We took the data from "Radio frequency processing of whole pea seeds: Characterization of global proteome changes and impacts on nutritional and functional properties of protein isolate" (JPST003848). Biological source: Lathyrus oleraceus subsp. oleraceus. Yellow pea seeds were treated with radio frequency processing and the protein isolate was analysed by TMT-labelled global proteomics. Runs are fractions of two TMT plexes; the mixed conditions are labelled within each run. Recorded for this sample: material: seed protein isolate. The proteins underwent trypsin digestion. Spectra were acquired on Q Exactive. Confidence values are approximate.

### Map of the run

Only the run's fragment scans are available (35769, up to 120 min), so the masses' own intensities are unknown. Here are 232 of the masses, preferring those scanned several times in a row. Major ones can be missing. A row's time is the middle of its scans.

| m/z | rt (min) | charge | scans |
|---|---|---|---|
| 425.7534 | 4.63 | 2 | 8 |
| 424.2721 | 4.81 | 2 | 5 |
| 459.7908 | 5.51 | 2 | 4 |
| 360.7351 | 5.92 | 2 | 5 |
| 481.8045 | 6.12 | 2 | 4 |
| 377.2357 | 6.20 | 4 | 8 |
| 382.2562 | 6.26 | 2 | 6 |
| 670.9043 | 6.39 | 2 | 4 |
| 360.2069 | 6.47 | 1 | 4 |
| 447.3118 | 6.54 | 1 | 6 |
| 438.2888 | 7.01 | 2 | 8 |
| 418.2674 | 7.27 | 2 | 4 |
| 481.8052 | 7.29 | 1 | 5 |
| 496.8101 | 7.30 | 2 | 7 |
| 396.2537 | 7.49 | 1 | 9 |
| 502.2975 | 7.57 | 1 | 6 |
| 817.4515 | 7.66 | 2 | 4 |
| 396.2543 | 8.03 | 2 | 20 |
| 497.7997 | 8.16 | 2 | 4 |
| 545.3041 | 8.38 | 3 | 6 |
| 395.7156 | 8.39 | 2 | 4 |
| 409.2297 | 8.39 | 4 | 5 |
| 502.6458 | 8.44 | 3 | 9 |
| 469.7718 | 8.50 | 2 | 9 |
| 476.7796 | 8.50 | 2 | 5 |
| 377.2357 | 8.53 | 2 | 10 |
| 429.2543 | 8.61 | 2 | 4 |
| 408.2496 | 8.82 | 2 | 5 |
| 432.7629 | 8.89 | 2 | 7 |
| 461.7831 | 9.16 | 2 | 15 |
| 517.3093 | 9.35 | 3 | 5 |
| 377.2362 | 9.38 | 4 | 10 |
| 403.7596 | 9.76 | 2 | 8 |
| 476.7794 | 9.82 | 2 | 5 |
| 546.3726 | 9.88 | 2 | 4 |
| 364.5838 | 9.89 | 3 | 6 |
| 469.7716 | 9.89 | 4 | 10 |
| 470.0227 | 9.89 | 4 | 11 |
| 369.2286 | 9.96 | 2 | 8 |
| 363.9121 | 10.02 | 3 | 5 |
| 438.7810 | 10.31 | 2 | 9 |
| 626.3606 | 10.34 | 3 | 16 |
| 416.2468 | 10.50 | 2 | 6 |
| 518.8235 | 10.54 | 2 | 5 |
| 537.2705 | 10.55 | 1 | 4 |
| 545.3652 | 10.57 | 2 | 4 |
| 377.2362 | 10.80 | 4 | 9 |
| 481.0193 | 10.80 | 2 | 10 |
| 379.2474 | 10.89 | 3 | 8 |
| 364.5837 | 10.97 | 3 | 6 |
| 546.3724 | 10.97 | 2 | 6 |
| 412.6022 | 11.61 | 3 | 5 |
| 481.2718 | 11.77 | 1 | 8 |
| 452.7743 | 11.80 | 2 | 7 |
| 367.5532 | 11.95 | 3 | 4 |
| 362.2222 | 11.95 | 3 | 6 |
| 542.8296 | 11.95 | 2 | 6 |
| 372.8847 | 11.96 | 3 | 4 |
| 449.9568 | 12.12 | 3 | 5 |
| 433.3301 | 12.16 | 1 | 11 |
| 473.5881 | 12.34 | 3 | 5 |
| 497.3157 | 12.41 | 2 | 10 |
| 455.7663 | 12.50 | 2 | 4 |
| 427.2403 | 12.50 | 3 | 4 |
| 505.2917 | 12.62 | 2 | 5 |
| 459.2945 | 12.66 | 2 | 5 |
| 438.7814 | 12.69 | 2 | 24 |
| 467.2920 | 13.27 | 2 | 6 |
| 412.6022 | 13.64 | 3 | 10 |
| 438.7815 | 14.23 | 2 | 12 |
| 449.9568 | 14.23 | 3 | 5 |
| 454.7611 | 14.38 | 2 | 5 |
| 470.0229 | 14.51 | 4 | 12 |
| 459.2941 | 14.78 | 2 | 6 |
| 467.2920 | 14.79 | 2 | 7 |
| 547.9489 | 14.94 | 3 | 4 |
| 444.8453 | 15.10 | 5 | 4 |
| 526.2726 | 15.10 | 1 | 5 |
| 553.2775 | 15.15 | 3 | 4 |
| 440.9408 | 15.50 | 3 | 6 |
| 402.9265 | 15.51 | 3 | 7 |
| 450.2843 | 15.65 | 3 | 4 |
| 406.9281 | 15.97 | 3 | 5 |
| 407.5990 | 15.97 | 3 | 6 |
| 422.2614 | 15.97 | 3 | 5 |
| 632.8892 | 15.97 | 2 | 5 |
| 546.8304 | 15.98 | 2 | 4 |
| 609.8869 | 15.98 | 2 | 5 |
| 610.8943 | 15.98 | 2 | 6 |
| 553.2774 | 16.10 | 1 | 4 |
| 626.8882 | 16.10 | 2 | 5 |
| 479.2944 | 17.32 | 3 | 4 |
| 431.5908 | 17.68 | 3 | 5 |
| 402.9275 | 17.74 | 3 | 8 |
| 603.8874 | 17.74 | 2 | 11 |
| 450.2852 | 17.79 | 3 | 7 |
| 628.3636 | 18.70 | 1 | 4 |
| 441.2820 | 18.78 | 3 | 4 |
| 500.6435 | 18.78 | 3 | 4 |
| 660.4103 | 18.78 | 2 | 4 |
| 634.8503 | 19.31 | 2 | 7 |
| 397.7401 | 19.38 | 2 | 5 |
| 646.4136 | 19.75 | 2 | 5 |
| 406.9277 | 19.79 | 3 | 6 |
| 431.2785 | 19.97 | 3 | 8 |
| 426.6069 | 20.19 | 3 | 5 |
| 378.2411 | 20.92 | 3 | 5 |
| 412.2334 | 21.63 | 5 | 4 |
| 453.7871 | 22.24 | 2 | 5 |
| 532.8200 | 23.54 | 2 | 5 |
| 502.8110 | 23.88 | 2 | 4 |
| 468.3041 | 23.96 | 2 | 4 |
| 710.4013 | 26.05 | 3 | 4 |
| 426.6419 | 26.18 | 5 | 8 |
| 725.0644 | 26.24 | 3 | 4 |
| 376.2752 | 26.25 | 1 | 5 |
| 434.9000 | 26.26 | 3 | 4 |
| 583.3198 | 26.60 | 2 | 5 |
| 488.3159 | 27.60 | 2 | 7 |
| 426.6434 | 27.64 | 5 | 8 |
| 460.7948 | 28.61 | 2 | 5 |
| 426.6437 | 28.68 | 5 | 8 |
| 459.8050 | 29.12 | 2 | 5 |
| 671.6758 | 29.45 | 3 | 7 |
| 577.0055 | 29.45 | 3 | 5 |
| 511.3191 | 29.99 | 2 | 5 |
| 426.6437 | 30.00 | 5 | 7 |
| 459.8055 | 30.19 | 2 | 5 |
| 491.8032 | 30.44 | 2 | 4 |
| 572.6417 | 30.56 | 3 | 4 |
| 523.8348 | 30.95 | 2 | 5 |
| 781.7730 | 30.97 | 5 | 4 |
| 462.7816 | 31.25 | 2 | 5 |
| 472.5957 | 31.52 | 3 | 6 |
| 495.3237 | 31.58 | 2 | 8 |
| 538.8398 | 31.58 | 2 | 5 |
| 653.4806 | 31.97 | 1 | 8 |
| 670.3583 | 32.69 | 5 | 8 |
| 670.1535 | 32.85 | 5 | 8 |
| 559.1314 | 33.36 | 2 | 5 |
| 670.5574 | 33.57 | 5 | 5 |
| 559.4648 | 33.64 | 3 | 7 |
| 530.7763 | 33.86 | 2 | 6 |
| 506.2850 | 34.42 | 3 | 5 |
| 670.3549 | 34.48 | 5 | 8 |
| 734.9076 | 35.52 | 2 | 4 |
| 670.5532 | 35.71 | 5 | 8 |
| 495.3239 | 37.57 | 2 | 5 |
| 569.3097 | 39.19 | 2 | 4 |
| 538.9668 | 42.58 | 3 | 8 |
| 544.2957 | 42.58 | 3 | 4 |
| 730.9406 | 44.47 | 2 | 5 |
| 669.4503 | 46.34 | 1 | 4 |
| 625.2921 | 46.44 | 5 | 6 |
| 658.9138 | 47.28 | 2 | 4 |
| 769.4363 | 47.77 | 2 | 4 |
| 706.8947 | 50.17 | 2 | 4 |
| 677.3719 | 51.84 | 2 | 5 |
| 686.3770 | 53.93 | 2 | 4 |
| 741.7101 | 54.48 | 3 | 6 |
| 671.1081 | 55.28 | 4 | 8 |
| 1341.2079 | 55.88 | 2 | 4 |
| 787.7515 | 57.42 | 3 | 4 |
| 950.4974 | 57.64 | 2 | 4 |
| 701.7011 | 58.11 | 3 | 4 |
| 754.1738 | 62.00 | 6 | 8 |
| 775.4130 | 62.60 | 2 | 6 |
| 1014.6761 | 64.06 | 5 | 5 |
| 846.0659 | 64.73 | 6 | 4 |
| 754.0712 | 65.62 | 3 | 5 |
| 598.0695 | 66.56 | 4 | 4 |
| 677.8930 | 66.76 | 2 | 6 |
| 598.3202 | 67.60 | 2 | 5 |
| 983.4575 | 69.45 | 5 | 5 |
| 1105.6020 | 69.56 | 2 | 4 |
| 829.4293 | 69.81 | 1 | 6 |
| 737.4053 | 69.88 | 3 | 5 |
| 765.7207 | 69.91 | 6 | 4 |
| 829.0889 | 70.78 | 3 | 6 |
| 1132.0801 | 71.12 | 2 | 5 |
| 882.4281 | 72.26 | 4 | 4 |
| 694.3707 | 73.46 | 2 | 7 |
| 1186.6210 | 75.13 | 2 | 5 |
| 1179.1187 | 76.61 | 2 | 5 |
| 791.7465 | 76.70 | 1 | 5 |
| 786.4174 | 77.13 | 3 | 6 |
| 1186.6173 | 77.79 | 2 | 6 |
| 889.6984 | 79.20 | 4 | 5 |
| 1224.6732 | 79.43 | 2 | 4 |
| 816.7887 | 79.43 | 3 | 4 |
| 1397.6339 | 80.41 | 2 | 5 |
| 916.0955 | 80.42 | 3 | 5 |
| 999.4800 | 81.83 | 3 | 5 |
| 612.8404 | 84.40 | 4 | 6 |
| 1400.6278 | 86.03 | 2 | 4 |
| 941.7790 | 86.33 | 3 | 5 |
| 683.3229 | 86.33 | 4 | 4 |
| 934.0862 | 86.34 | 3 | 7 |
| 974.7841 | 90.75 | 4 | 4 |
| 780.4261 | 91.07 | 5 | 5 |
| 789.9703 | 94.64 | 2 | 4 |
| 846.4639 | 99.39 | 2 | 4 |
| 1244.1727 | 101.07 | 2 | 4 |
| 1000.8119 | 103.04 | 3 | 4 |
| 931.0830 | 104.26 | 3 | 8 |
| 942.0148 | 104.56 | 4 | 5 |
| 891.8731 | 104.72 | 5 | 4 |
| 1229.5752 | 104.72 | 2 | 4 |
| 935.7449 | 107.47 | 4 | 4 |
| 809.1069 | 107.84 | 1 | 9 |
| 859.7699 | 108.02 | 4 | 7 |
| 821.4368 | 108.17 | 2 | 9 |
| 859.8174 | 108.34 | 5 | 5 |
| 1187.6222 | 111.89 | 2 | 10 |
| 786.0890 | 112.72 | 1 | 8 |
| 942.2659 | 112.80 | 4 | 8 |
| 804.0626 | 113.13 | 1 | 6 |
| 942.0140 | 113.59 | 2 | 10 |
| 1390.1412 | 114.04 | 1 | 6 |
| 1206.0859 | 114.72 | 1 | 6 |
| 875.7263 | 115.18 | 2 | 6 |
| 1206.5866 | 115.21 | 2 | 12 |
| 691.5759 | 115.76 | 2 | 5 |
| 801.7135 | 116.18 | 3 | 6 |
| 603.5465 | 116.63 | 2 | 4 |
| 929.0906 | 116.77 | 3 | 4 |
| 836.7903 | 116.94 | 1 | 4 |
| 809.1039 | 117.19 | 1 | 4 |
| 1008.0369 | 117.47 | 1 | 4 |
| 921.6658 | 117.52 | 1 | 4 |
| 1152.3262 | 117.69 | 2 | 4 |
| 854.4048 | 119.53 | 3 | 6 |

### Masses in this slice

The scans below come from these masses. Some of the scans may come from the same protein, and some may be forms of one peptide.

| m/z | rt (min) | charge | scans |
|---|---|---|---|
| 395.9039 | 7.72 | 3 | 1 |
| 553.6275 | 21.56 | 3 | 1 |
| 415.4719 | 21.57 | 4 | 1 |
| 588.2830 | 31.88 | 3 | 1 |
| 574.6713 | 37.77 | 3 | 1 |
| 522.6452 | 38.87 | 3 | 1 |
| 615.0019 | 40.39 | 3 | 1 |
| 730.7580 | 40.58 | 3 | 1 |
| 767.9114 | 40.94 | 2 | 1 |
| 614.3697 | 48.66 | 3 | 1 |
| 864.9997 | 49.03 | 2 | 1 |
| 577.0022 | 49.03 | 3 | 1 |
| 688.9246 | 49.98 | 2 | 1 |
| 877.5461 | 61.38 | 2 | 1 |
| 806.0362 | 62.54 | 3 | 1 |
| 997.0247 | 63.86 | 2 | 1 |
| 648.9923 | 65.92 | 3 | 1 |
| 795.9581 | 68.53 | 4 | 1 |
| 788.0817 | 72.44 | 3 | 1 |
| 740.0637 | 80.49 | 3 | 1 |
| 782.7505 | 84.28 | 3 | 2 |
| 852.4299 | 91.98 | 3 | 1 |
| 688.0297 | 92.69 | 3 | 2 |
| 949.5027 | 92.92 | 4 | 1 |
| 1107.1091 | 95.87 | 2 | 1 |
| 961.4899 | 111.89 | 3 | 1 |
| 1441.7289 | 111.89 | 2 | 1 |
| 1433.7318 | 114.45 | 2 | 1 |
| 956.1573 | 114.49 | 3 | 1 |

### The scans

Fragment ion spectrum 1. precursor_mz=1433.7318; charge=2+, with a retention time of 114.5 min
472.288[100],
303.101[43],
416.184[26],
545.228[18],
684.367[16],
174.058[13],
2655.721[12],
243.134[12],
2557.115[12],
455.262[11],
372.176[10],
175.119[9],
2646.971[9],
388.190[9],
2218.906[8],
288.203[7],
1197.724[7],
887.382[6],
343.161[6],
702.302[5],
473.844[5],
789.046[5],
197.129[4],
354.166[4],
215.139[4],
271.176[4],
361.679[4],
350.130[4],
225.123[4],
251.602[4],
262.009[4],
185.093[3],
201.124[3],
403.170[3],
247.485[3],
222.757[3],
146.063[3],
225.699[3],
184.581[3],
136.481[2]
Top candidate: (ac)-MEIELNDLIADLQSLNQSLPDPSLR
Conf.: very likely
Source protein: Ubiquitin-like modifier-activating enzyme 5 (KIW84_051696, A0A9D5ADZ1)
Fragment matches:
mz,ion
472.288,y4
303.101,b2
416.184,b3
545.228,b4
684.367,y6
174.058,b1
243.134,internal-EI
455.262,y4-NH3
372.176,internal-EIE
175.119,y1
388.190,a3
288.203,y2
887.382,b7
343.161,internal-LND
354.166,internal-EIE-H2O
215.139,internal-EI-CO
271.176,y2-NH3
225.123,internal-EI-H2O
185.093,internal-PS
201.124,internal-SL
146.063,a1

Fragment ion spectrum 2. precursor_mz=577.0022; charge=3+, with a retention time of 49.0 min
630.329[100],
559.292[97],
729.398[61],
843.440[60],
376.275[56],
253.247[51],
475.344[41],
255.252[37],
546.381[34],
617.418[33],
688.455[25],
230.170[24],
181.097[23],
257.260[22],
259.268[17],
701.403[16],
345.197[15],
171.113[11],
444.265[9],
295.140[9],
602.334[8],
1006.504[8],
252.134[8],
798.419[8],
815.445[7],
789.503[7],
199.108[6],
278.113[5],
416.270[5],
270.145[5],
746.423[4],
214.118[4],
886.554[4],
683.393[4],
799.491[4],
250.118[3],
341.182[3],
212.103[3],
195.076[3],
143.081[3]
Top candidate: (tmt)-DVDAVNPTAAAVK(tmt)
Conf.: near certain
Source protein: Membrane steroid-binding protein 1 (KIW84_065398, A0A9D4WCW2)
Fragment matches:
mz,ion
630.329,b4
559.292,b3
729.398,b5
843.440,b6
376.275,y1
475.344,y2
546.381,y3
617.418,y4
688.455,y5
230.170,whole tag
181.097,internal-PT-H2O
701.403,a5
345.197,b1
171.113,internal-AV
444.265,b2
602.334,a4
252.134,internal-PTA-H2O
815.445,a6
789.503,y6
199.108,internal-PT
416.270,a2
270.145,internal-PTA
214.118,internal-VN
886.554,y7
341.182,internal-PTAA
212.103,internal-NP
143.081,internal-AA

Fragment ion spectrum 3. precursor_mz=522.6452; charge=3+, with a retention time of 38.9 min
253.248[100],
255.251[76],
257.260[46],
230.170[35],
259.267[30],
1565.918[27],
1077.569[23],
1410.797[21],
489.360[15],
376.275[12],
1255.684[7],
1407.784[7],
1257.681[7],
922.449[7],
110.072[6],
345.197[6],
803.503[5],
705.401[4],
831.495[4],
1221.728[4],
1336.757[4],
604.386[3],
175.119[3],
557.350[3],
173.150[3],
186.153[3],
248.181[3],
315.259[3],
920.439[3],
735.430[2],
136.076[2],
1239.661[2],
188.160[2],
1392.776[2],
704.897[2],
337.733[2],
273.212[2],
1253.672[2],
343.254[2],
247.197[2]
Top candidate: (tmt)-DK(tmt)EMDLK(tmt)
Conf.: very likely
Source protein: Chaperone protein ClpC, chloroplastic (P35100)
Fragment matches:
mz,ion
230.170,whole tag
1565.918,prec
1077.569,b5
489.360,y2
376.275,y1
345.197,b1
803.503,a3
831.495,b3
1221.728,y6
604.386,y3
735.430,y4

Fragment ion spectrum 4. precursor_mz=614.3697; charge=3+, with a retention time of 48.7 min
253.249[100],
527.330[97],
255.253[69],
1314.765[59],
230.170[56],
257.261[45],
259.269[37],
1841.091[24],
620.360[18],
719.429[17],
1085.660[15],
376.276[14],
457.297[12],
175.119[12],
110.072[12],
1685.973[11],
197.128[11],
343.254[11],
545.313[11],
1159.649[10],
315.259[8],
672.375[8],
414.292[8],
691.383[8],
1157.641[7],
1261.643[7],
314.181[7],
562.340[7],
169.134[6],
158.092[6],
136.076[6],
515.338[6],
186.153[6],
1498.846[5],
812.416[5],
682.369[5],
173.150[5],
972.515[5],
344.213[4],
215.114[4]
Top candidate: (tmt)-LAEEGK(tmt)LDPVVGR
Conf.: very likely
Source protein: Chaperone protein ClpC, chloroplastic (P35100)
Fragment matches:
mz,ion
527.330,y5
1314.765,b8
230.170,whole tag
1841.091,prec
175.119,y1
343.254,b1
315.259,a1
672.375,b4
414.292,b2
314.181,y3-NH3
158.092,y1-NH3
515.338,a3
1498.846,y12
215.114,y2-NH3

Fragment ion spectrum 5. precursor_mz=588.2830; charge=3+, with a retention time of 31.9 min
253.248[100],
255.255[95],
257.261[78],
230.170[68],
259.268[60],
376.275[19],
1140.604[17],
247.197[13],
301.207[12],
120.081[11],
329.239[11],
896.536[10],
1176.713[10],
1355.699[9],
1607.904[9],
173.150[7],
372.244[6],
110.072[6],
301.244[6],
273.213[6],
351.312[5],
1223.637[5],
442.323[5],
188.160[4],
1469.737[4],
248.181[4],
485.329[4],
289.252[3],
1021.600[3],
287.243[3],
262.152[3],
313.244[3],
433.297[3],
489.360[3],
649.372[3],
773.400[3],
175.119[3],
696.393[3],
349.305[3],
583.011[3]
Top candidate: no reliable match

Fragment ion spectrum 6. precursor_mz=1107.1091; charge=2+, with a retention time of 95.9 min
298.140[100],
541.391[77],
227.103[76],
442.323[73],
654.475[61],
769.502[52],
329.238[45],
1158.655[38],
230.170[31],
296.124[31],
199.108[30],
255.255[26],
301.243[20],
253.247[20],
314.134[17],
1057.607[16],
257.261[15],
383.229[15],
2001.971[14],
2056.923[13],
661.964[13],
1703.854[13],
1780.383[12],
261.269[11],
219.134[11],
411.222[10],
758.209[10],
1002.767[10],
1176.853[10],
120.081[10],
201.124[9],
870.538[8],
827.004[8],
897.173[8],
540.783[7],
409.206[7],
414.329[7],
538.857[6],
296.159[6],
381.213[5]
Top candidate: (tmt)-VIVLN(deam)GSSGTPESLPEALSI
Conf.: very likely
Source protein: Chaperone protein ClpC, chloroplastic (P35100)
Fragment matches:
mz,ion
298.140,internal-PEA
541.391,b3
227.103,internal-PE
442.323,b2
654.475,b4
769.502,b5
329.238,b1
1158.655,b10
230.170,whole tag
296.124,internal-PES-H2O
199.108,internal-TP
301.243,a1
314.134,internal-PES
1057.607,b9
219.134,y2
411.222,internal-LPEA
201.124,y2-H2O
414.329,a2

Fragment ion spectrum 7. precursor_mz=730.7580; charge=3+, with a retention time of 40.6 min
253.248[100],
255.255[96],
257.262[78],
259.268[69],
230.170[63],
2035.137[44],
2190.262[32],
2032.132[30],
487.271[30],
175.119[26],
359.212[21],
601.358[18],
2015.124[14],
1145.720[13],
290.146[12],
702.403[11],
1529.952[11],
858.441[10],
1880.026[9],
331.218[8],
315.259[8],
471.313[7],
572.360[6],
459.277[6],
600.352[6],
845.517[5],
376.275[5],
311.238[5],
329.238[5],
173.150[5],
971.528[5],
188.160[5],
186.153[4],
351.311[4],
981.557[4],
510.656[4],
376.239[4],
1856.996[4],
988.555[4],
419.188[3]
Top candidate: (tmt)-K(tmt)EEVK(tmt)VEIEEDR
Conf.: very likely
Source protein: SHSP domain-containing protein (KIW84_021205, A0A9D4Y754)
Fragment matches:
mz,ion
230.170,whole tag
2190.262,prec
175.119,y1
290.146,y2
1529.952,b7
845.517,b3
419.188,y3

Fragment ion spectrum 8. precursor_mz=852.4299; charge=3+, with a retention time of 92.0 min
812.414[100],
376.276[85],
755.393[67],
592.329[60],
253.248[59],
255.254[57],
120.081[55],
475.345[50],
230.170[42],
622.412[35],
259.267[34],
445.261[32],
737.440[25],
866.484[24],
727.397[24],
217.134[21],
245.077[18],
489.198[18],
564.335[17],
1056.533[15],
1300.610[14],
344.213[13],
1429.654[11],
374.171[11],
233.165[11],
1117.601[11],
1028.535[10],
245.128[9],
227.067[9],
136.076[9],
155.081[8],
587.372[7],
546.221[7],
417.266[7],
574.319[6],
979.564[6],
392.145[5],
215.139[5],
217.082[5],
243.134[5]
Top candidate: (tmt)-NTFYGPFEDEFLEDFVK(tmt)
Conf.: near certain
Source protein: Protein disulfide-isomerase 5-2 (KIW84_065079, A0A9D4WEF3)
Fragment matches:
mz,ion
812.414,b5
376.276,y1
755.393,b4
592.329,b3
120.081,imm F
475.345,y2
230.170,whole tag
622.412,y3
445.261,b2
737.440,y4
866.484,y5
727.397,a4
217.134,internal-PF-CO
245.077,internal-ED
489.198,internal-PFED
564.335,a3
1056.533,b7
1300.610,b9
344.213,b1
1429.654,b10
374.171,internal-PFE
1028.535,a7
245.128,internal-PF
227.067,internal-ED-H2O
136.076,imm Y
155.081,internal-GP
417.266,a2
574.319,b3-H2O
979.564,y6
392.145,internal-FED
215.139,internal-LE-CO
217.082,internal-ED-CO
243.134,internal-LE

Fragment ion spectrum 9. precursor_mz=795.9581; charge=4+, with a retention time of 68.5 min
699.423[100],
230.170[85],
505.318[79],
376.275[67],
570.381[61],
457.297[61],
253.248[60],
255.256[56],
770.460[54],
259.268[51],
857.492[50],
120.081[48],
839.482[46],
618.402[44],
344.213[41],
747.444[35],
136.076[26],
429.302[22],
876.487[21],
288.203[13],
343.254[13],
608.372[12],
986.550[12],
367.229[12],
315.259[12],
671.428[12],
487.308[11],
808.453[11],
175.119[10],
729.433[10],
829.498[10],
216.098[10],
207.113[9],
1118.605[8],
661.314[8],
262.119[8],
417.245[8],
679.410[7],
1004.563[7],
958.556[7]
Top candidate: (tmt)-HIQAEVPPLRPPVQLGEITEEELK(tmt)
Conf.: very likely
Source protein: Membrane steroid-binding protein 1 (KIW84_065398, A0A9D4WCW2)
Fragment matches:
mz,ion
230.170,whole tag
376.275,y1
618.402,y3
747.444,y4
876.487,y5
608.372,b3
367.229,b1
808.453,b5
729.433,y4-H2O
679.410,b4

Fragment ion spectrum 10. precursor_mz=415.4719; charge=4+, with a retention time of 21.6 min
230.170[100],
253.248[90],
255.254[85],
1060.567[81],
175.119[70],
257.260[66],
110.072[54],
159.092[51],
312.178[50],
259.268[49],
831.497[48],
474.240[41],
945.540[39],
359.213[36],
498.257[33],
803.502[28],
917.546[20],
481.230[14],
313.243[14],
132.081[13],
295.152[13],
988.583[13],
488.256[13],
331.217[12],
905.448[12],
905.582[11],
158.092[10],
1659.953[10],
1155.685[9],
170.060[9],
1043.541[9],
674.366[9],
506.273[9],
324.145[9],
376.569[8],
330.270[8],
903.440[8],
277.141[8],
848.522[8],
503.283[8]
Top candidate: (tmt)-EDK(tmt)NDTWHR
Conf.: near certain
Source protein: SHSP domain-containing protein (KIW84_021205, A0A9D4Y754)
Fragment matches:
mz,ion
230.170,whole tag
1060.567,b5
175.119,y1
110.072,imm H
159.092,imm W
312.178,y2
831.497,b3
474.240,b2
945.540,b4
359.213,b1
498.257,y3
803.502,a3
917.546,a4
481.230,y3-NH3
295.152,y2-NH3
331.217,a1
158.092,y1-NH3
1043.541,b5-NH3
324.145,internal-WH

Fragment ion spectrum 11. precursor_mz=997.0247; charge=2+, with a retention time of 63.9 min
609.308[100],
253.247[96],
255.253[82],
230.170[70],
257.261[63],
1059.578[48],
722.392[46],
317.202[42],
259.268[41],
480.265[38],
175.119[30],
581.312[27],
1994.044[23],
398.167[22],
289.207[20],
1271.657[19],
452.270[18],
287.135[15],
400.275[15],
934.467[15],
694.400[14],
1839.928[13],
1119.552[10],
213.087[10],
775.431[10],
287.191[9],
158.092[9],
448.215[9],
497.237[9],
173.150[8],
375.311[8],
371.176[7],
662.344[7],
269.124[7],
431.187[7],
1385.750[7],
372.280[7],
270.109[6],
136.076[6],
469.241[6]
Top candidate: (tmt)-SYELPDGQVITIGSER
Conf.: near certain
Source protein: Actin (KIW84_015779, A0A9D5BRJ8)
Fragment matches:
mz,ion
609.308,b3
230.170,whole tag
1059.578,y10
722.392,b4
317.202,b1
480.265,b2
175.119,y1
581.312,a3
398.167,internal-PDGQ
289.207,a1
1271.657,y12
452.270,a2
287.135,y2-NH3
934.467,b6
694.400,a4
1119.552,b8
213.087,internal-PD
775.431,y7
158.092,y1-NH3
448.215,y4
497.237,internal-PDGQV
662.344,y6
431.187,y4-NH3
270.109,internal-PDG
136.076,imm Y

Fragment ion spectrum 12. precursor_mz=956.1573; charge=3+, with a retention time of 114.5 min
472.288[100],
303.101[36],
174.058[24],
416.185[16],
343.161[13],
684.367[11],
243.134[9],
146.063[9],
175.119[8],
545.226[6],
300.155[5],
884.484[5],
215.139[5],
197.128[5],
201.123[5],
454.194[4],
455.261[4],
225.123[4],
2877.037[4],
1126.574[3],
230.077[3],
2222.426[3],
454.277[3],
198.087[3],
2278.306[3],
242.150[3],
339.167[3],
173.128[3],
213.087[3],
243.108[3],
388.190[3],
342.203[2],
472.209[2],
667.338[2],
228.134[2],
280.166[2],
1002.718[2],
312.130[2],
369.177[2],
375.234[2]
The same neutral mass as scan 1, in a different charge state and at about the same time. Recurring here: that scan's b1, b2, b3, b4, y1, y4 and y6.
Top candidate: (ac)-MEIELNDLIADLQSLNQSLPDPSLR
Conf.: very likely
Source protein: Ubiquitin-like modifier-activating enzyme 5 (KIW84_051696, A0A9D5ADZ1)
Fragment matches:
mz,ion
472.288,y4
303.101,b2
174.058,b1
416.185,b3
343.161,internal-LND
684.367,y6
243.134,internal-EI
146.063,a1
175.119,y1
545.226,b4
300.155,internal-IAD
884.484,y8
215.139,internal-EI-CO
201.123,internal-SL
455.261,y4-NH3
225.123,internal-EI-H2O
1126.574,y10
230.077,internal-ND
454.277,y4-H2O
242.150,internal-LQ
173.128,internal-SL-CO
213.087,internal-PD
243.108,internal-NQ
388.190,a3
342.203,internal-DLI
667.338,y6-NH3
228.134,y4-NH3²⁺
375.234,y3

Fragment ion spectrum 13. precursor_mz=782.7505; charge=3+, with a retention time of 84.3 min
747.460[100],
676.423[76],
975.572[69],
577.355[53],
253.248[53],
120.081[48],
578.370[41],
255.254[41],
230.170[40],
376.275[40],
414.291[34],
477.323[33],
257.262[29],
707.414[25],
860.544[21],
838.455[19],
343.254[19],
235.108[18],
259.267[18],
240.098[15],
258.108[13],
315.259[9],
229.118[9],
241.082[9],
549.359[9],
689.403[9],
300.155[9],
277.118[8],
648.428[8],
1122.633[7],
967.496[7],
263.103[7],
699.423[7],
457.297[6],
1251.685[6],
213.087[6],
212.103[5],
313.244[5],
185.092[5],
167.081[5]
Top candidate: (tmt)-LAYVAIDFEQEMETTK(tmt)
Conf.: near certain
Source protein: Actin (KIW84_015779, A0A9D5BRJ8)
Fragment matches:
mz,ion
747.460,b5
676.423,b4
975.572,b7
577.355,b3
120.081,imm F
578.370,y3
230.170,whole tag
376.275,y1
414.291,b2
477.323,y2
707.414,y4
860.544,b6
838.455,y5
343.254,b1
235.108,internal-AY
240.098,internal-EQ-H2O
258.108,internal-EQ
315.259,a1
229.118,internal-ID
549.359,a3
689.403,y4-H2O
300.155,internal-AID
277.118,internal-FE
648.428,a4
1122.633,b8
967.496,y6
263.103,internal-DF
1251.685,b9

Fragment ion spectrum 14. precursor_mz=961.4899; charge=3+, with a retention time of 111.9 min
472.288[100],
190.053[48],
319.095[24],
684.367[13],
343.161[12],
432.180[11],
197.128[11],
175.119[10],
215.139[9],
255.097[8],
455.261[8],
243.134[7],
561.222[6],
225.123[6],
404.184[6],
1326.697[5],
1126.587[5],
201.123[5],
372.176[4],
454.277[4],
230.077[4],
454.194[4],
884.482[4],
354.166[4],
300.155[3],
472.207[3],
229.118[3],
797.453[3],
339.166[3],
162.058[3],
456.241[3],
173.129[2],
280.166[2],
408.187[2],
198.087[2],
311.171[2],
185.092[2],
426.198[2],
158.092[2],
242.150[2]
Compared with scan 12, the neutral mass is about 16.00 Da heavier. The peaks in common include that scan's y1, y4, y6, y8 and y10. Shifted by that mass: that scan's b1 to 190.053, b2 to 319.095, b3 to 432.180, b4 to 561.222.
Top candidate: (ac)-M(ox)EIELNDLIADLQSLNQSLPDPSLR
Conf.: very likely
Source protein: Ubiquitin-like modifier-activating enzyme 5 (KIW84_051696, A0A9D5ADZ1)
Fragment matches:
mz,ion
472.288,y4
190.053,b1
319.095,b2
684.367,y6
343.161,internal-LND
432.180,b3
175.119,y1
215.139,internal-EI-CO
255.097,b2-CH4SO
455.261,y4-NH3
243.134,internal-EI
561.222,b4
225.123,internal-EI-H2O
404.184,a3
1326.697,y12
1126.587,y10
201.123,internal-SL
372.176,internal-EIE
454.277,y4-H2O
230.077,internal-ND
884.482,y8
354.166,internal-EIE-H2O
300.155,internal-IAD
472.207,internal-ELND
229.118,internal-DL
797.453,y7
162.058,a1
456.241,internal-LNDL
173.129,internal-SL-CO
185.092,internal-PS
158.092,y1-NH3
242.150,internal-LQ

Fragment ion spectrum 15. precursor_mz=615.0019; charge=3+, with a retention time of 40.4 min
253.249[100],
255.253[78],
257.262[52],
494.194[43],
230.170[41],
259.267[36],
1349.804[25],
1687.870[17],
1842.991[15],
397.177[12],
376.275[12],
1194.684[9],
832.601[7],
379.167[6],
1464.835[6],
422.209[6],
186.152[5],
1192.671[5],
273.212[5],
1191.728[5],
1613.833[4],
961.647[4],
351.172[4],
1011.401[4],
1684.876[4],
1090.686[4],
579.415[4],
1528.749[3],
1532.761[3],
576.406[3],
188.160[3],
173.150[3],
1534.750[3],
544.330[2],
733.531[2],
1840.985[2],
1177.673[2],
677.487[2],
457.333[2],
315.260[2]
Top candidate: [+229.1629]-C[+45.9877]N[+0.9840]GTTEEVK[+229.1629]K[+229.1629]
Conf.: very likely
Source protein: Triose-phosphate isomerase (KIW84_057850, A0A9D5ANH2)
Fragment matches:
mz,ion
494.194,b2
230.170,whole tag
1349.804,y8
1842.991,prec
376.275,y1
832.601,y3
379.167,b1
1464.835,y9
1191.728,y6
961.647,y4
351.172,a1
1011.401,b7
1090.686,y5
733.531,y2

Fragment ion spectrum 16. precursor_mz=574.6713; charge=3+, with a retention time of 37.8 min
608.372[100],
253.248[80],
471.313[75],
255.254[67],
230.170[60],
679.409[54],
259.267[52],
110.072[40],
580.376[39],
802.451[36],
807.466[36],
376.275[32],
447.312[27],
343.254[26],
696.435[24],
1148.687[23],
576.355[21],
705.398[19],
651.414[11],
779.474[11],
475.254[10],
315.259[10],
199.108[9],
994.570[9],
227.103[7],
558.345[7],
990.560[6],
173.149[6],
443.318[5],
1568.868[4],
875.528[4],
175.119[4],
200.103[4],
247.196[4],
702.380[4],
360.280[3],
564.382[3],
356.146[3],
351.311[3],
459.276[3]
Top candidate: (tmt)-LQHAQLPEEAK(tmt)
Conf.: near certain
Source protein: Chaperone protein ClpC, chloroplastic (P35100)
Fragment matches:
mz,ion
608.372,b3
471.313,b2
230.170,whole tag
679.409,b4
110.072,imm H
580.376,a3
802.451,y5
807.466,b5
376.275,y1
447.312,y2
343.254,b1
576.355,y3
705.398,y4
651.414,a4
779.474,a5
315.259,a1
199.108,internal-PE-CO
227.103,internal-PE
558.345,y3-H2O
443.318,a2
200.103,internal-AQ
356.146,internal-PEE

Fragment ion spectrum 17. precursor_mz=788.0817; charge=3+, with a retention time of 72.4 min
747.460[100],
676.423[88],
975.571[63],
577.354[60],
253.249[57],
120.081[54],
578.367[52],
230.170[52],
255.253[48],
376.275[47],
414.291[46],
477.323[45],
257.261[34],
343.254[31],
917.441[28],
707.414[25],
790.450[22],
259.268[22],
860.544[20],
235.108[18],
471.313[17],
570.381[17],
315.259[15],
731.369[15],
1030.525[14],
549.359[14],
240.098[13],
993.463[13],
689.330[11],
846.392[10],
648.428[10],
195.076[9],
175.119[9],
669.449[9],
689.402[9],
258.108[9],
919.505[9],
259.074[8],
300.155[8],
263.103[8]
Relative to scan 13, the neutral mass is about 15.99 Da heavier. The peaks in common include scan 13's b4, b5, b6, b7, y1, y2, y3 and y4.
Top candidate: (tmt)-LAYVAIDFEQEM(ox)ETTK(tmt)
Conf.: near certain
Source protein: Actin (KIW84_015779, A0A9D5BRJ8)
Fragment matches:
mz,ion
747.460,b5
676.423,b4
975.571,b7
577.354,b3
120.081,imm F
578.367,y3
230.170,whole tag
376.275,y1
414.291,b2
477.323,y2
343.254,b1
707.414,y4
790.450,y5-CH4SO
860.544,b6
235.108,internal-AY
315.259,a1
549.359,a3
240.098,internal-EQ-H2O
648.428,a4
689.402,y4-H2O
258.108,internal-EQ
300.155,internal-AID
263.103,internal-DF

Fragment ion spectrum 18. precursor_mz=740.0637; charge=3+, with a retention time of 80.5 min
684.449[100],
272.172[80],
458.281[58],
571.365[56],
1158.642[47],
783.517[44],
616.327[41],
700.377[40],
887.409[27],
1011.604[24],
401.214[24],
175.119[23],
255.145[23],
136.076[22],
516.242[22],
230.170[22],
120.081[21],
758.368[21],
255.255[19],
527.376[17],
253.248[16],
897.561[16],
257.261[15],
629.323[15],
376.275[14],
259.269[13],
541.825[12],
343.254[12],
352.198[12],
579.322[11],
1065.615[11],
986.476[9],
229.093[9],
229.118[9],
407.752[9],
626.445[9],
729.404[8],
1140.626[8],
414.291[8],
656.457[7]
Top candidate: (tmt)-RDDLLLSDVFDPFSPPR
Conf.: very likely
Source protein: Heat shock 22 kDa protein, mitochondrial (HSP22, P46254)
Fragment matches:
mz,ion
272.172,y2
616.327,b3
700.377,y6
175.119,y1
255.145,y2-NH3
230.170,whole tag
120.081,imm F
352.198,y3-NH3
579.322,b8²⁺
729.404,b4

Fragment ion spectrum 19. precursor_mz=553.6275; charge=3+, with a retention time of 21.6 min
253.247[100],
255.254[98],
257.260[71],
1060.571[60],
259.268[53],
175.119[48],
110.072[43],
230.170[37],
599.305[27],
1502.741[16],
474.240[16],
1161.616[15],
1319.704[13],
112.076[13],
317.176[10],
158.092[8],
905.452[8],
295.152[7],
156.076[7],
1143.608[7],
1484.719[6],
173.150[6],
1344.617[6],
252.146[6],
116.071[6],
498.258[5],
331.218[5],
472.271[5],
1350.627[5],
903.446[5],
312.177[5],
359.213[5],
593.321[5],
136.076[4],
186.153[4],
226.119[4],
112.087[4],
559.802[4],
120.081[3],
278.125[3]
Same neutral mass as scan 10, in a different charge state and at about the same time. The peaks in common include that scan's b1, b2, b5, y1, y2 and y3.
Top candidate: (tmt)-EDK(tmt)NDTWHR
Conf.: near certain
Source protein: SHSP domain-containing protein (KIW84_021205, A0A9D4Y754)
Fragment matches:
mz,ion
1060.571,b5
175.119,y1
110.072,imm H
230.170,whole tag
599.305,y4
474.240,b2
1161.616,b6
158.092,y1-NH3
295.152,y2-NH3
1143.608,b6-H2O
498.258,y3
331.218,a1
312.177,y2
359.213,b1
593.321,y7²⁺
112.087,imm R-NH3

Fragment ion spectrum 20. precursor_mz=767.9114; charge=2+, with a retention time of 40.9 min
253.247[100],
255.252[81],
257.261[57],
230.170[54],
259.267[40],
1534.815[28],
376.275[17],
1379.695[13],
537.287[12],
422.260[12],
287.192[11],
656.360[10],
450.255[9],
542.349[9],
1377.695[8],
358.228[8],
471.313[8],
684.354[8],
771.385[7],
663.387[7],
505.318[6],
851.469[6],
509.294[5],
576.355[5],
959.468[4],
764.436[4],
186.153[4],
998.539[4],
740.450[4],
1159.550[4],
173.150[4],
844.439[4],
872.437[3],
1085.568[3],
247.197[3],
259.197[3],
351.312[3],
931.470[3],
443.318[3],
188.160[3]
Top candidate: (tmt)-GYSFSTSAEK(tmt)
Conf.: near certain
Source protein: Actin (KIW84_015779, A0A9D5BRJ8)
Fragment matches:
mz,ion
230.170,whole tag
1534.815,prec
376.275,y1
537.287,b3
422.260,a2
287.192,b1
656.360,a4
450.255,b2
684.354,b4
771.385,b5
663.387,y4
505.318,y2
851.469,y6
509.294,a3
576.355,y3
959.468,b7
764.436,y5
998.539,y7
1159.550,b9
844.439,a6
872.437,b6
1085.568,y8
259.197,a1
931.470,a7

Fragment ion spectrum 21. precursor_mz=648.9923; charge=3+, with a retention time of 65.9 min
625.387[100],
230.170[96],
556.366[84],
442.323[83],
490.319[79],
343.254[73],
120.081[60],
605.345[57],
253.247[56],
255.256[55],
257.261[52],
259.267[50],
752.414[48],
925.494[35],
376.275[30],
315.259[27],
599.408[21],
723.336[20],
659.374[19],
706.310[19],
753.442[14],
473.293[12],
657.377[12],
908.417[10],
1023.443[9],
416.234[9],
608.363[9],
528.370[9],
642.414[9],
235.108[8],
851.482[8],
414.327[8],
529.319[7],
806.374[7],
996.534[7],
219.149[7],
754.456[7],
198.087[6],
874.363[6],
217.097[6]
Top candidate: no peptide assigned

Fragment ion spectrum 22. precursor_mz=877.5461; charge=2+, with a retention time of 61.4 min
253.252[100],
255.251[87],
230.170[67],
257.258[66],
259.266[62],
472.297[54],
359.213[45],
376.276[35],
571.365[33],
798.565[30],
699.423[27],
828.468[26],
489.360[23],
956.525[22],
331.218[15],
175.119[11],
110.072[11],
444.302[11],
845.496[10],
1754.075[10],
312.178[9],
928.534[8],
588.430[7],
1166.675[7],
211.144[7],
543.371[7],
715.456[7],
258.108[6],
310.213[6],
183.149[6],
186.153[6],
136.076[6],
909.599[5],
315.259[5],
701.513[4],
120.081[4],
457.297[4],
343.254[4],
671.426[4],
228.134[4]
Top candidate: (tmt)-ELVQEQPLVLK(tmt)
Conf.: near certain
Source protein: Protein EXORDIUM-like 2 (KIW84_072514, A0A9D4ZV85)
Fragment matches:
mz,ion
230.170,whole tag
472.297,b2
359.213,b1
376.276,y1
571.365,b3
798.565,y5
699.423,b4
828.468,b5
489.360,y2
956.525,b6
331.218,a1
444.302,a2
1754.075,prec
928.534,a6
588.430,y3
211.144,internal-PL
543.371,a3
258.108,internal-QE
310.213,internal-PLV
183.149,internal-PL-CO
909.599,y6-NH3
701.513,y4
671.426,a4
228.134,internal-VQ

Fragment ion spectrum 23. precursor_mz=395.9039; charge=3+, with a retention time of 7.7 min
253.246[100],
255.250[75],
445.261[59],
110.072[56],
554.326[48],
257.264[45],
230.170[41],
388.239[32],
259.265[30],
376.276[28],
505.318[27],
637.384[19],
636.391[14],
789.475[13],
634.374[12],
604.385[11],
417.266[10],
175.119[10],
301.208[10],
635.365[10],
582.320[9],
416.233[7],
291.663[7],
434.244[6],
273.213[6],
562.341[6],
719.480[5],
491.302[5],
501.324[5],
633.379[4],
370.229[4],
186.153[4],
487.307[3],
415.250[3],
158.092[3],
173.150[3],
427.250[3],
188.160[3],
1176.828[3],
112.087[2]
Top candidate: (tmt)-ASGHVEK(tmt)
Conf.: very likely
Source protein: glycine--tRNA ligase (KIW84_036266, A0A9D4Y4F8)
Fragment matches:
mz,ion
445.261,b3
110.072,imm H
554.326,a4
230.170,whole tag
388.239,b2
376.276,y1
505.318,y2
604.385,y3
417.266,a3
301.208,b1
582.320,b4
291.663,b4²⁺
434.244,y6-H2O²⁺
273.213,a1
370.229,b2-H2O
487.307,y2-H2O
427.250,b3-H2O

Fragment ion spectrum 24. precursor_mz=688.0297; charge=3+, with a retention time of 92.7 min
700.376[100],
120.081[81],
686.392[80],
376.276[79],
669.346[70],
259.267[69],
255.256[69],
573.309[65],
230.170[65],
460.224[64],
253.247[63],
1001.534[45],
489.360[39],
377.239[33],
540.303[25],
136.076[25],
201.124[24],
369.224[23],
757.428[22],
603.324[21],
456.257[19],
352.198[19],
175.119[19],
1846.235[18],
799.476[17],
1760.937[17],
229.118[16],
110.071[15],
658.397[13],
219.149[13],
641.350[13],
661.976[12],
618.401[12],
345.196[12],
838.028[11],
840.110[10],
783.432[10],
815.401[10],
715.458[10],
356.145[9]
Relative to scan 18, this peptide measures about 156.10 Da lighter. The peaks in common include scan 18's y1 and y6. Shifted by that mass: scan 18's b3 to 460.224 (b2 here), b4 to 573.309 (b3 here).
Top candidate: (tmt)-DDLLLSDVFDPFSPPR
Conf.: near certain
Source protein: Heat shock 22 kDa protein, mitochondrial (HSP22, P46254)
Fragment matches:
mz,ion
700.376,y6
120.081,imm F
686.392,b4
573.309,b3
230.170,whole tag
460.224,b2
1001.534,b7
201.124,internal-LS
369.224,y3
603.324,y5
456.257,y4
352.198,y3-NH3
175.119,y1
799.476,b5
229.118,internal-DL
658.397,a4
345.196,b1
815.401,y7

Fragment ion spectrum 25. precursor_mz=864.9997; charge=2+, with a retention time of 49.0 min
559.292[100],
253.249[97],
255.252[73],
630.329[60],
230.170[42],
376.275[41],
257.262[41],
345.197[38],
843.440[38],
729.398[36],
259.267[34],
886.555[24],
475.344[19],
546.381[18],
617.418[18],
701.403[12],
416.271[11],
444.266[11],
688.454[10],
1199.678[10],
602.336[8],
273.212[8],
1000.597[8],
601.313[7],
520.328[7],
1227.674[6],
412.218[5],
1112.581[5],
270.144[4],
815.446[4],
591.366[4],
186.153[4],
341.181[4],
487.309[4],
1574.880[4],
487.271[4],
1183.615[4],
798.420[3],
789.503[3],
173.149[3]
The same neutral mass as scan 2, in a different charge state and at about the same time. Recurring here: that scan's b6, y1, y2, y3, y4, y5, y6 and y7.
Top candidate: (tmt)-DVDAVNPTAAAVK(tmt)
Conf.: near certain
Source protein: Membrane steroid-binding protein 1 (KIW84_065398, A0A9D4WCW2)
Fragment matches:
mz,ion
559.292,b3
630.329,b4
230.170,whole tag
376.275,y1
345.197,b1
843.440,b6
729.398,b5
886.555,y7
475.344,y2
546.381,y3
617.418,y4
701.403,a5
416.271,a2
444.266,b2
688.454,y5
602.336,a4
1000.597,y8
412.218,internal-VNPT
1112.581,b9
270.144,internal-PTA
815.446,a6
341.181,internal-PTAA
1183.615,b10
789.503,y6

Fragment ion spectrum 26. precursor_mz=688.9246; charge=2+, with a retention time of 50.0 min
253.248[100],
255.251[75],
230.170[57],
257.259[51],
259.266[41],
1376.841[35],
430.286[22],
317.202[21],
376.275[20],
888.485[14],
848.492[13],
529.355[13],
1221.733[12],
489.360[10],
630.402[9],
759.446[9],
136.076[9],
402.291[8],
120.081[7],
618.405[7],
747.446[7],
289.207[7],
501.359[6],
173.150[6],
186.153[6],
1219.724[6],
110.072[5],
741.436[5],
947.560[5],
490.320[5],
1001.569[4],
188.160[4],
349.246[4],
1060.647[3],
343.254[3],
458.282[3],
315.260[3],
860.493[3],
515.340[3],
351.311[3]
Top candidate: (tmt)-SLVTEELK(tmt)
Conf.: near certain
Source protein: Chaperone protein ClpC, chloroplastic (P35100)
Fragment matches:
mz,ion
230.170,whole tag
1376.841,prec
430.286,b2
317.202,b1
376.275,y1
888.485,b6
848.492,y5
529.355,b3
489.360,y2
630.402,b4
759.446,b5
402.291,a2
618.405,y3
747.446,y4
289.207,a1
501.359,a3
741.436,b5-H2O
947.560,y6
1001.569,b7
1060.647,y7
860.493,a6

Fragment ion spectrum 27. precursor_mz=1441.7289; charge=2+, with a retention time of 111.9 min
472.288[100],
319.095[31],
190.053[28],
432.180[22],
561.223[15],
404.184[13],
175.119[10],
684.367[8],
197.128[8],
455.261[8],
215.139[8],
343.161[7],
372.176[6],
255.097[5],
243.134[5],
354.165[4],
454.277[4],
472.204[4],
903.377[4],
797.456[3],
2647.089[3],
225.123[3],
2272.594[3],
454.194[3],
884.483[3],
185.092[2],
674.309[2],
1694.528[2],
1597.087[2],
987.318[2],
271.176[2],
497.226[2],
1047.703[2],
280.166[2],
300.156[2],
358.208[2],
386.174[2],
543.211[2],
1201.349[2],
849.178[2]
The same neutral mass as scan 14, at another charge and at about the same time. Shared peaks include that scan's b2, b3, b4, y1, y4, y6, y7 and y8.
Top candidate: (ac)-M(ox)EIELNDLIADLQSLNQSLPDPSLR
Conf.: very likely
Source protein: Ubiquitin-like modifier-activating enzyme 5 (KIW84_051696, A0A9D5ADZ1)
Fragment matches:
mz,ion
472.288,y4
319.095,b2
190.053,b1
432.180,b3
561.223,b4
404.184,a3
175.119,y1
684.367,y6
455.261,y4-NH3
215.139,internal-EI-CO
343.161,internal-LND
372.176,internal-EIE
255.097,b2-CH4SO
243.134,internal-EI
354.165,internal-EIE-H2O
454.277,y4-H2O
472.204,internal-ELND
903.377,b7
797.456,y7
225.123,internal-EI-H2O
884.483,y8
185.092,internal-PS
674.309,b5
271.176,y2-NH3
497.226,b4-CH4SO
300.156,internal-IAD
358.208,y3-NH3
543.211,b4-H2O

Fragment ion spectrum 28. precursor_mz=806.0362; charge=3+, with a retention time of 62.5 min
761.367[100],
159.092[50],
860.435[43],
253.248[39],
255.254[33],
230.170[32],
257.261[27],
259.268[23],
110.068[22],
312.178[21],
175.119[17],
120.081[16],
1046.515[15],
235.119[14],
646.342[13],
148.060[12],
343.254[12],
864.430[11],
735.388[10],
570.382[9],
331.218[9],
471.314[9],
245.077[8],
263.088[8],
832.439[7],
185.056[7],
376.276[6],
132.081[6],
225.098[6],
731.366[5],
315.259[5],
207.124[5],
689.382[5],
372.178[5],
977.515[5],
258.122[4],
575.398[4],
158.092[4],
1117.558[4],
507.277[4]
Top candidate: (tmt)-TWEDVWATFPHHSSTAADE
Conf.: very likely
Source protein: glycine--tRNA ligase (KIW84_036266, A0A9D4Y4F8)
Fragment matches:
mz,ion
761.367,b4
159.092,imm W
860.435,b5
230.170,whole tag
120.081,imm F
1046.515,b6
235.119,internal-PH
646.342,b3
148.060,y1
331.218,b1
245.077,y2-H2O
263.088,y2
832.439,a5
225.098,internal-HS
207.124,internal-PH-CO
372.178,internal-PHH
258.122,internal-WA
1117.558,b7

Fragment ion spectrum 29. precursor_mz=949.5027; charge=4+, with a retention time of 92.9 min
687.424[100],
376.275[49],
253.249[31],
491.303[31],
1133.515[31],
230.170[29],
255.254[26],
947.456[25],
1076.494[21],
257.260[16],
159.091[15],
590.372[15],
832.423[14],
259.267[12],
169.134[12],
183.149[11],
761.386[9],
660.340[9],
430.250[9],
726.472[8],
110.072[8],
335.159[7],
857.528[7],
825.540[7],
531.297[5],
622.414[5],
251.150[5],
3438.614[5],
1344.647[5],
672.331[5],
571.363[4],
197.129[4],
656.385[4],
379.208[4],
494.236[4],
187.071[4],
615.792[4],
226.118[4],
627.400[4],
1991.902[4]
Top candidate: (tmt)-AETETADEGPIVTEVDIQHIVSSWTGIPVDK(tmt)
Conf.: very likely
Source protein: Chaperone protein ClpC, chloroplastic (P35100)
Fragment matches:
mz,ion
687.424,y4
376.275,y1
491.303,y2
1133.515,b9
230.170,whole tag
947.456,b7
1076.494,b8
159.091,imm W
590.372,y3
832.423,b6
169.134,internal-PV-CO
761.386,b5
660.340,b4
430.250,b2
110.072,imm H
857.528,y6
531.297,b3
251.150,internal-HI
197.129,internal-PV
379.208,internal-IQH
494.236,internal-DIQH
187.071,internal-AD

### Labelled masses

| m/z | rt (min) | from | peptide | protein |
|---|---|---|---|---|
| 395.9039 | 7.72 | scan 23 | (tmt)-ASGHVEK(tmt) | glycine--tRNA ligase (A0A9D4Y4F8) |
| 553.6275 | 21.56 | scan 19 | (tmt)-EDK(tmt)NDTWHR | SHSP domain-containing protein (A0A9D4Y754) |
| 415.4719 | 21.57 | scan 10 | (tmt)-EDK(tmt)NDTWHR | SHSP domain-containing protein (A0A9D4Y754) |
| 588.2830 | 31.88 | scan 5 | unknown | - |
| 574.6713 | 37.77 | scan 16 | (tmt)-LQHAQLPEEAK(tmt) | Chaperone protein ClpC, chloroplastic (P35100) |
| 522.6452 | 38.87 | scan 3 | (tmt)-DK(tmt)EMDLK(tmt) | Chaperone protein ClpC, chloroplastic (P35100) |
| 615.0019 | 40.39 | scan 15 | [+229.1629]-C[+45.9877]N[+0.9840]GTTEEVK[+229.1629]K[+229.1629] | Triose-phosphate isomerase (A0A9D5ANH2) |
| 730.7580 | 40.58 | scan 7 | (tmt)-K(tmt)EEVK(tmt)VEIEEDR | SHSP domain-containing protein (A0A9D4Y754) |
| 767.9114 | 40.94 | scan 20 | (tmt)-GYSFSTSAEK(tmt) | Actin (A0A9D5BRJ8) |
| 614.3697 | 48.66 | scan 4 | (tmt)-LAEEGK(tmt)LDPVVGR | Chaperone protein ClpC, chloroplastic (P35100) |
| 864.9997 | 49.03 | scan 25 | (tmt)-DVDAVNPTAAAVK(tmt) | Membrane steroid-binding protein 1 (A0A9D4WCW2) |
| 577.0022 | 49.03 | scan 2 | (tmt)-DVDAVNPTAAAVK(tmt) | Membrane steroid-binding protein 1 (A0A9D4WCW2) |
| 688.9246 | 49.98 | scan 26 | (tmt)-SLVTEELK(tmt) | Chaperone protein ClpC, chloroplastic (P35100) |
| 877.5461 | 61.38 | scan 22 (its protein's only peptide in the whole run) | (tmt)-ELVQEQPLVLK(tmt) | Protein EXORDIUM-like 2 (A0A9D4ZV85) (rests on one peptide) |
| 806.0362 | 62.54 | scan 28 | (tmt)-TWEDVWATFPHHSSTAADE | glycine--tRNA ligase (A0A9D4Y4F8) |
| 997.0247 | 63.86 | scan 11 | (tmt)-SYELPDGQVITIGSER | Actin (A0A9D5BRJ8) |
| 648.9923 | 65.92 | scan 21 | unknown | - |
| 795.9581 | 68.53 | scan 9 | (tmt)-HIQAEVPPLRPPVQLGEITEEELK(tmt) | Membrane steroid-binding protein 1 (A0A9D4WCW2) |
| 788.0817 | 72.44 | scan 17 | (tmt)-LAYVAIDFEQEM(ox)ETTK(tmt) | Actin (A0A9D5BRJ8) |
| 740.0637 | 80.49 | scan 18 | (tmt)-RDDLLLSDVFDPFSPPR | HSP22 |
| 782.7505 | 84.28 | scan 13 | (tmt)-LAYVAIDFEQEMETTK(tmt) | Actin (A0A9D5BRJ8) |
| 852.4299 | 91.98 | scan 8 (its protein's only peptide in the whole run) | (tmt)-NTFYGPFEDEFLEDFVK(tmt) | Protein disulfide-isomerase 5-2 (A0A9D4WEF3) (rests on one peptide) |
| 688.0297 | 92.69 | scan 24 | (tmt)-DDLLLSDVFDPFSPPR | HSP22 |
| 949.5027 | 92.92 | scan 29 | (tmt)-AETETADEGPIVTEVDIQHIVSSWTGIPVDK(tmt) | Chaperone protein ClpC, chloroplastic (P35100) |
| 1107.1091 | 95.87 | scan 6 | (tmt)-VIVLN(deam)GSSGTPESLPEALSI | Chaperone protein ClpC, chloroplastic (P35100) |
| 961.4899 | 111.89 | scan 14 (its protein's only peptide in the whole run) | (ac)-M(ox)EIELNDLIADLQSLNQSLPDPSLR | Ubiquitin-like modifier-activating enzyme 5 (A0A9D5ADZ1) (rests on one peptide) |
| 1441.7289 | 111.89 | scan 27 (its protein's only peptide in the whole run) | (ac)-M(ox)EIELNDLIADLQSLNQSLPDPSLR | Ubiquitin-like modifier-activating enzyme 5 (A0A9D5ADZ1) (rests on one peptide) |
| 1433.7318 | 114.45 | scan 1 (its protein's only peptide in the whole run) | (ac)-MEIELNDLIADLQSLNQSLPDPSLR | Ubiquitin-like modifier-activating enzyme 5 (A0A9D5ADZ1) (rests on one peptide) |
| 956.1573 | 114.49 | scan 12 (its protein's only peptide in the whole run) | (ac)-MEIELNDLIADLQSLNQSLPDPSLR | Ubiquitin-like modifier-activating enzyme 5 (A0A9D5ADZ1) (rests on one peptide) |

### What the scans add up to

- Scans 2, 9 and 25: 2 peptides of Membrane steroid-binding protein 1 (KIW84_065398, A0A9D4WCW2). These scans cover residues 57-80 and 189-201 of its 220 residues.
- Scans 3, 4, 6, 16, 26 and 29: 6 peptides of Chaperone protein ClpC, chloroplastic (P35100). These scans cover residues 265-277, 496-506, 536-542, 558-588, 788-795 and 903-922 of its 922 residues.
- Scans 7, 10 and 19: 2 peptides of SHSP domain-containing protein (KIW84_021205, A0A9D4Y754). These scans cover residues 90-101 and 114-122 of its 175 residues.
- Scans 11, 13, 17 and 20: 3 peptides of Actin (KIW84_015779, A0A9D5BRJ8). These scans cover residues 199-208, 218-233 and 241-256 of its 377 residues.
- Scans 18 and 24: 2 peptides of Heat shock 22 kDa protein, mitochondrial (HSP22, P46254). These scans cover residues 61-77 of its 202 residues.
- Scans 23 and 28: 2 peptides of glycine--tRNA ligase (KIW84_036266, A0A9D4Y4F8). These scans cover residues 177-183 and 701-719 of its 719 residues.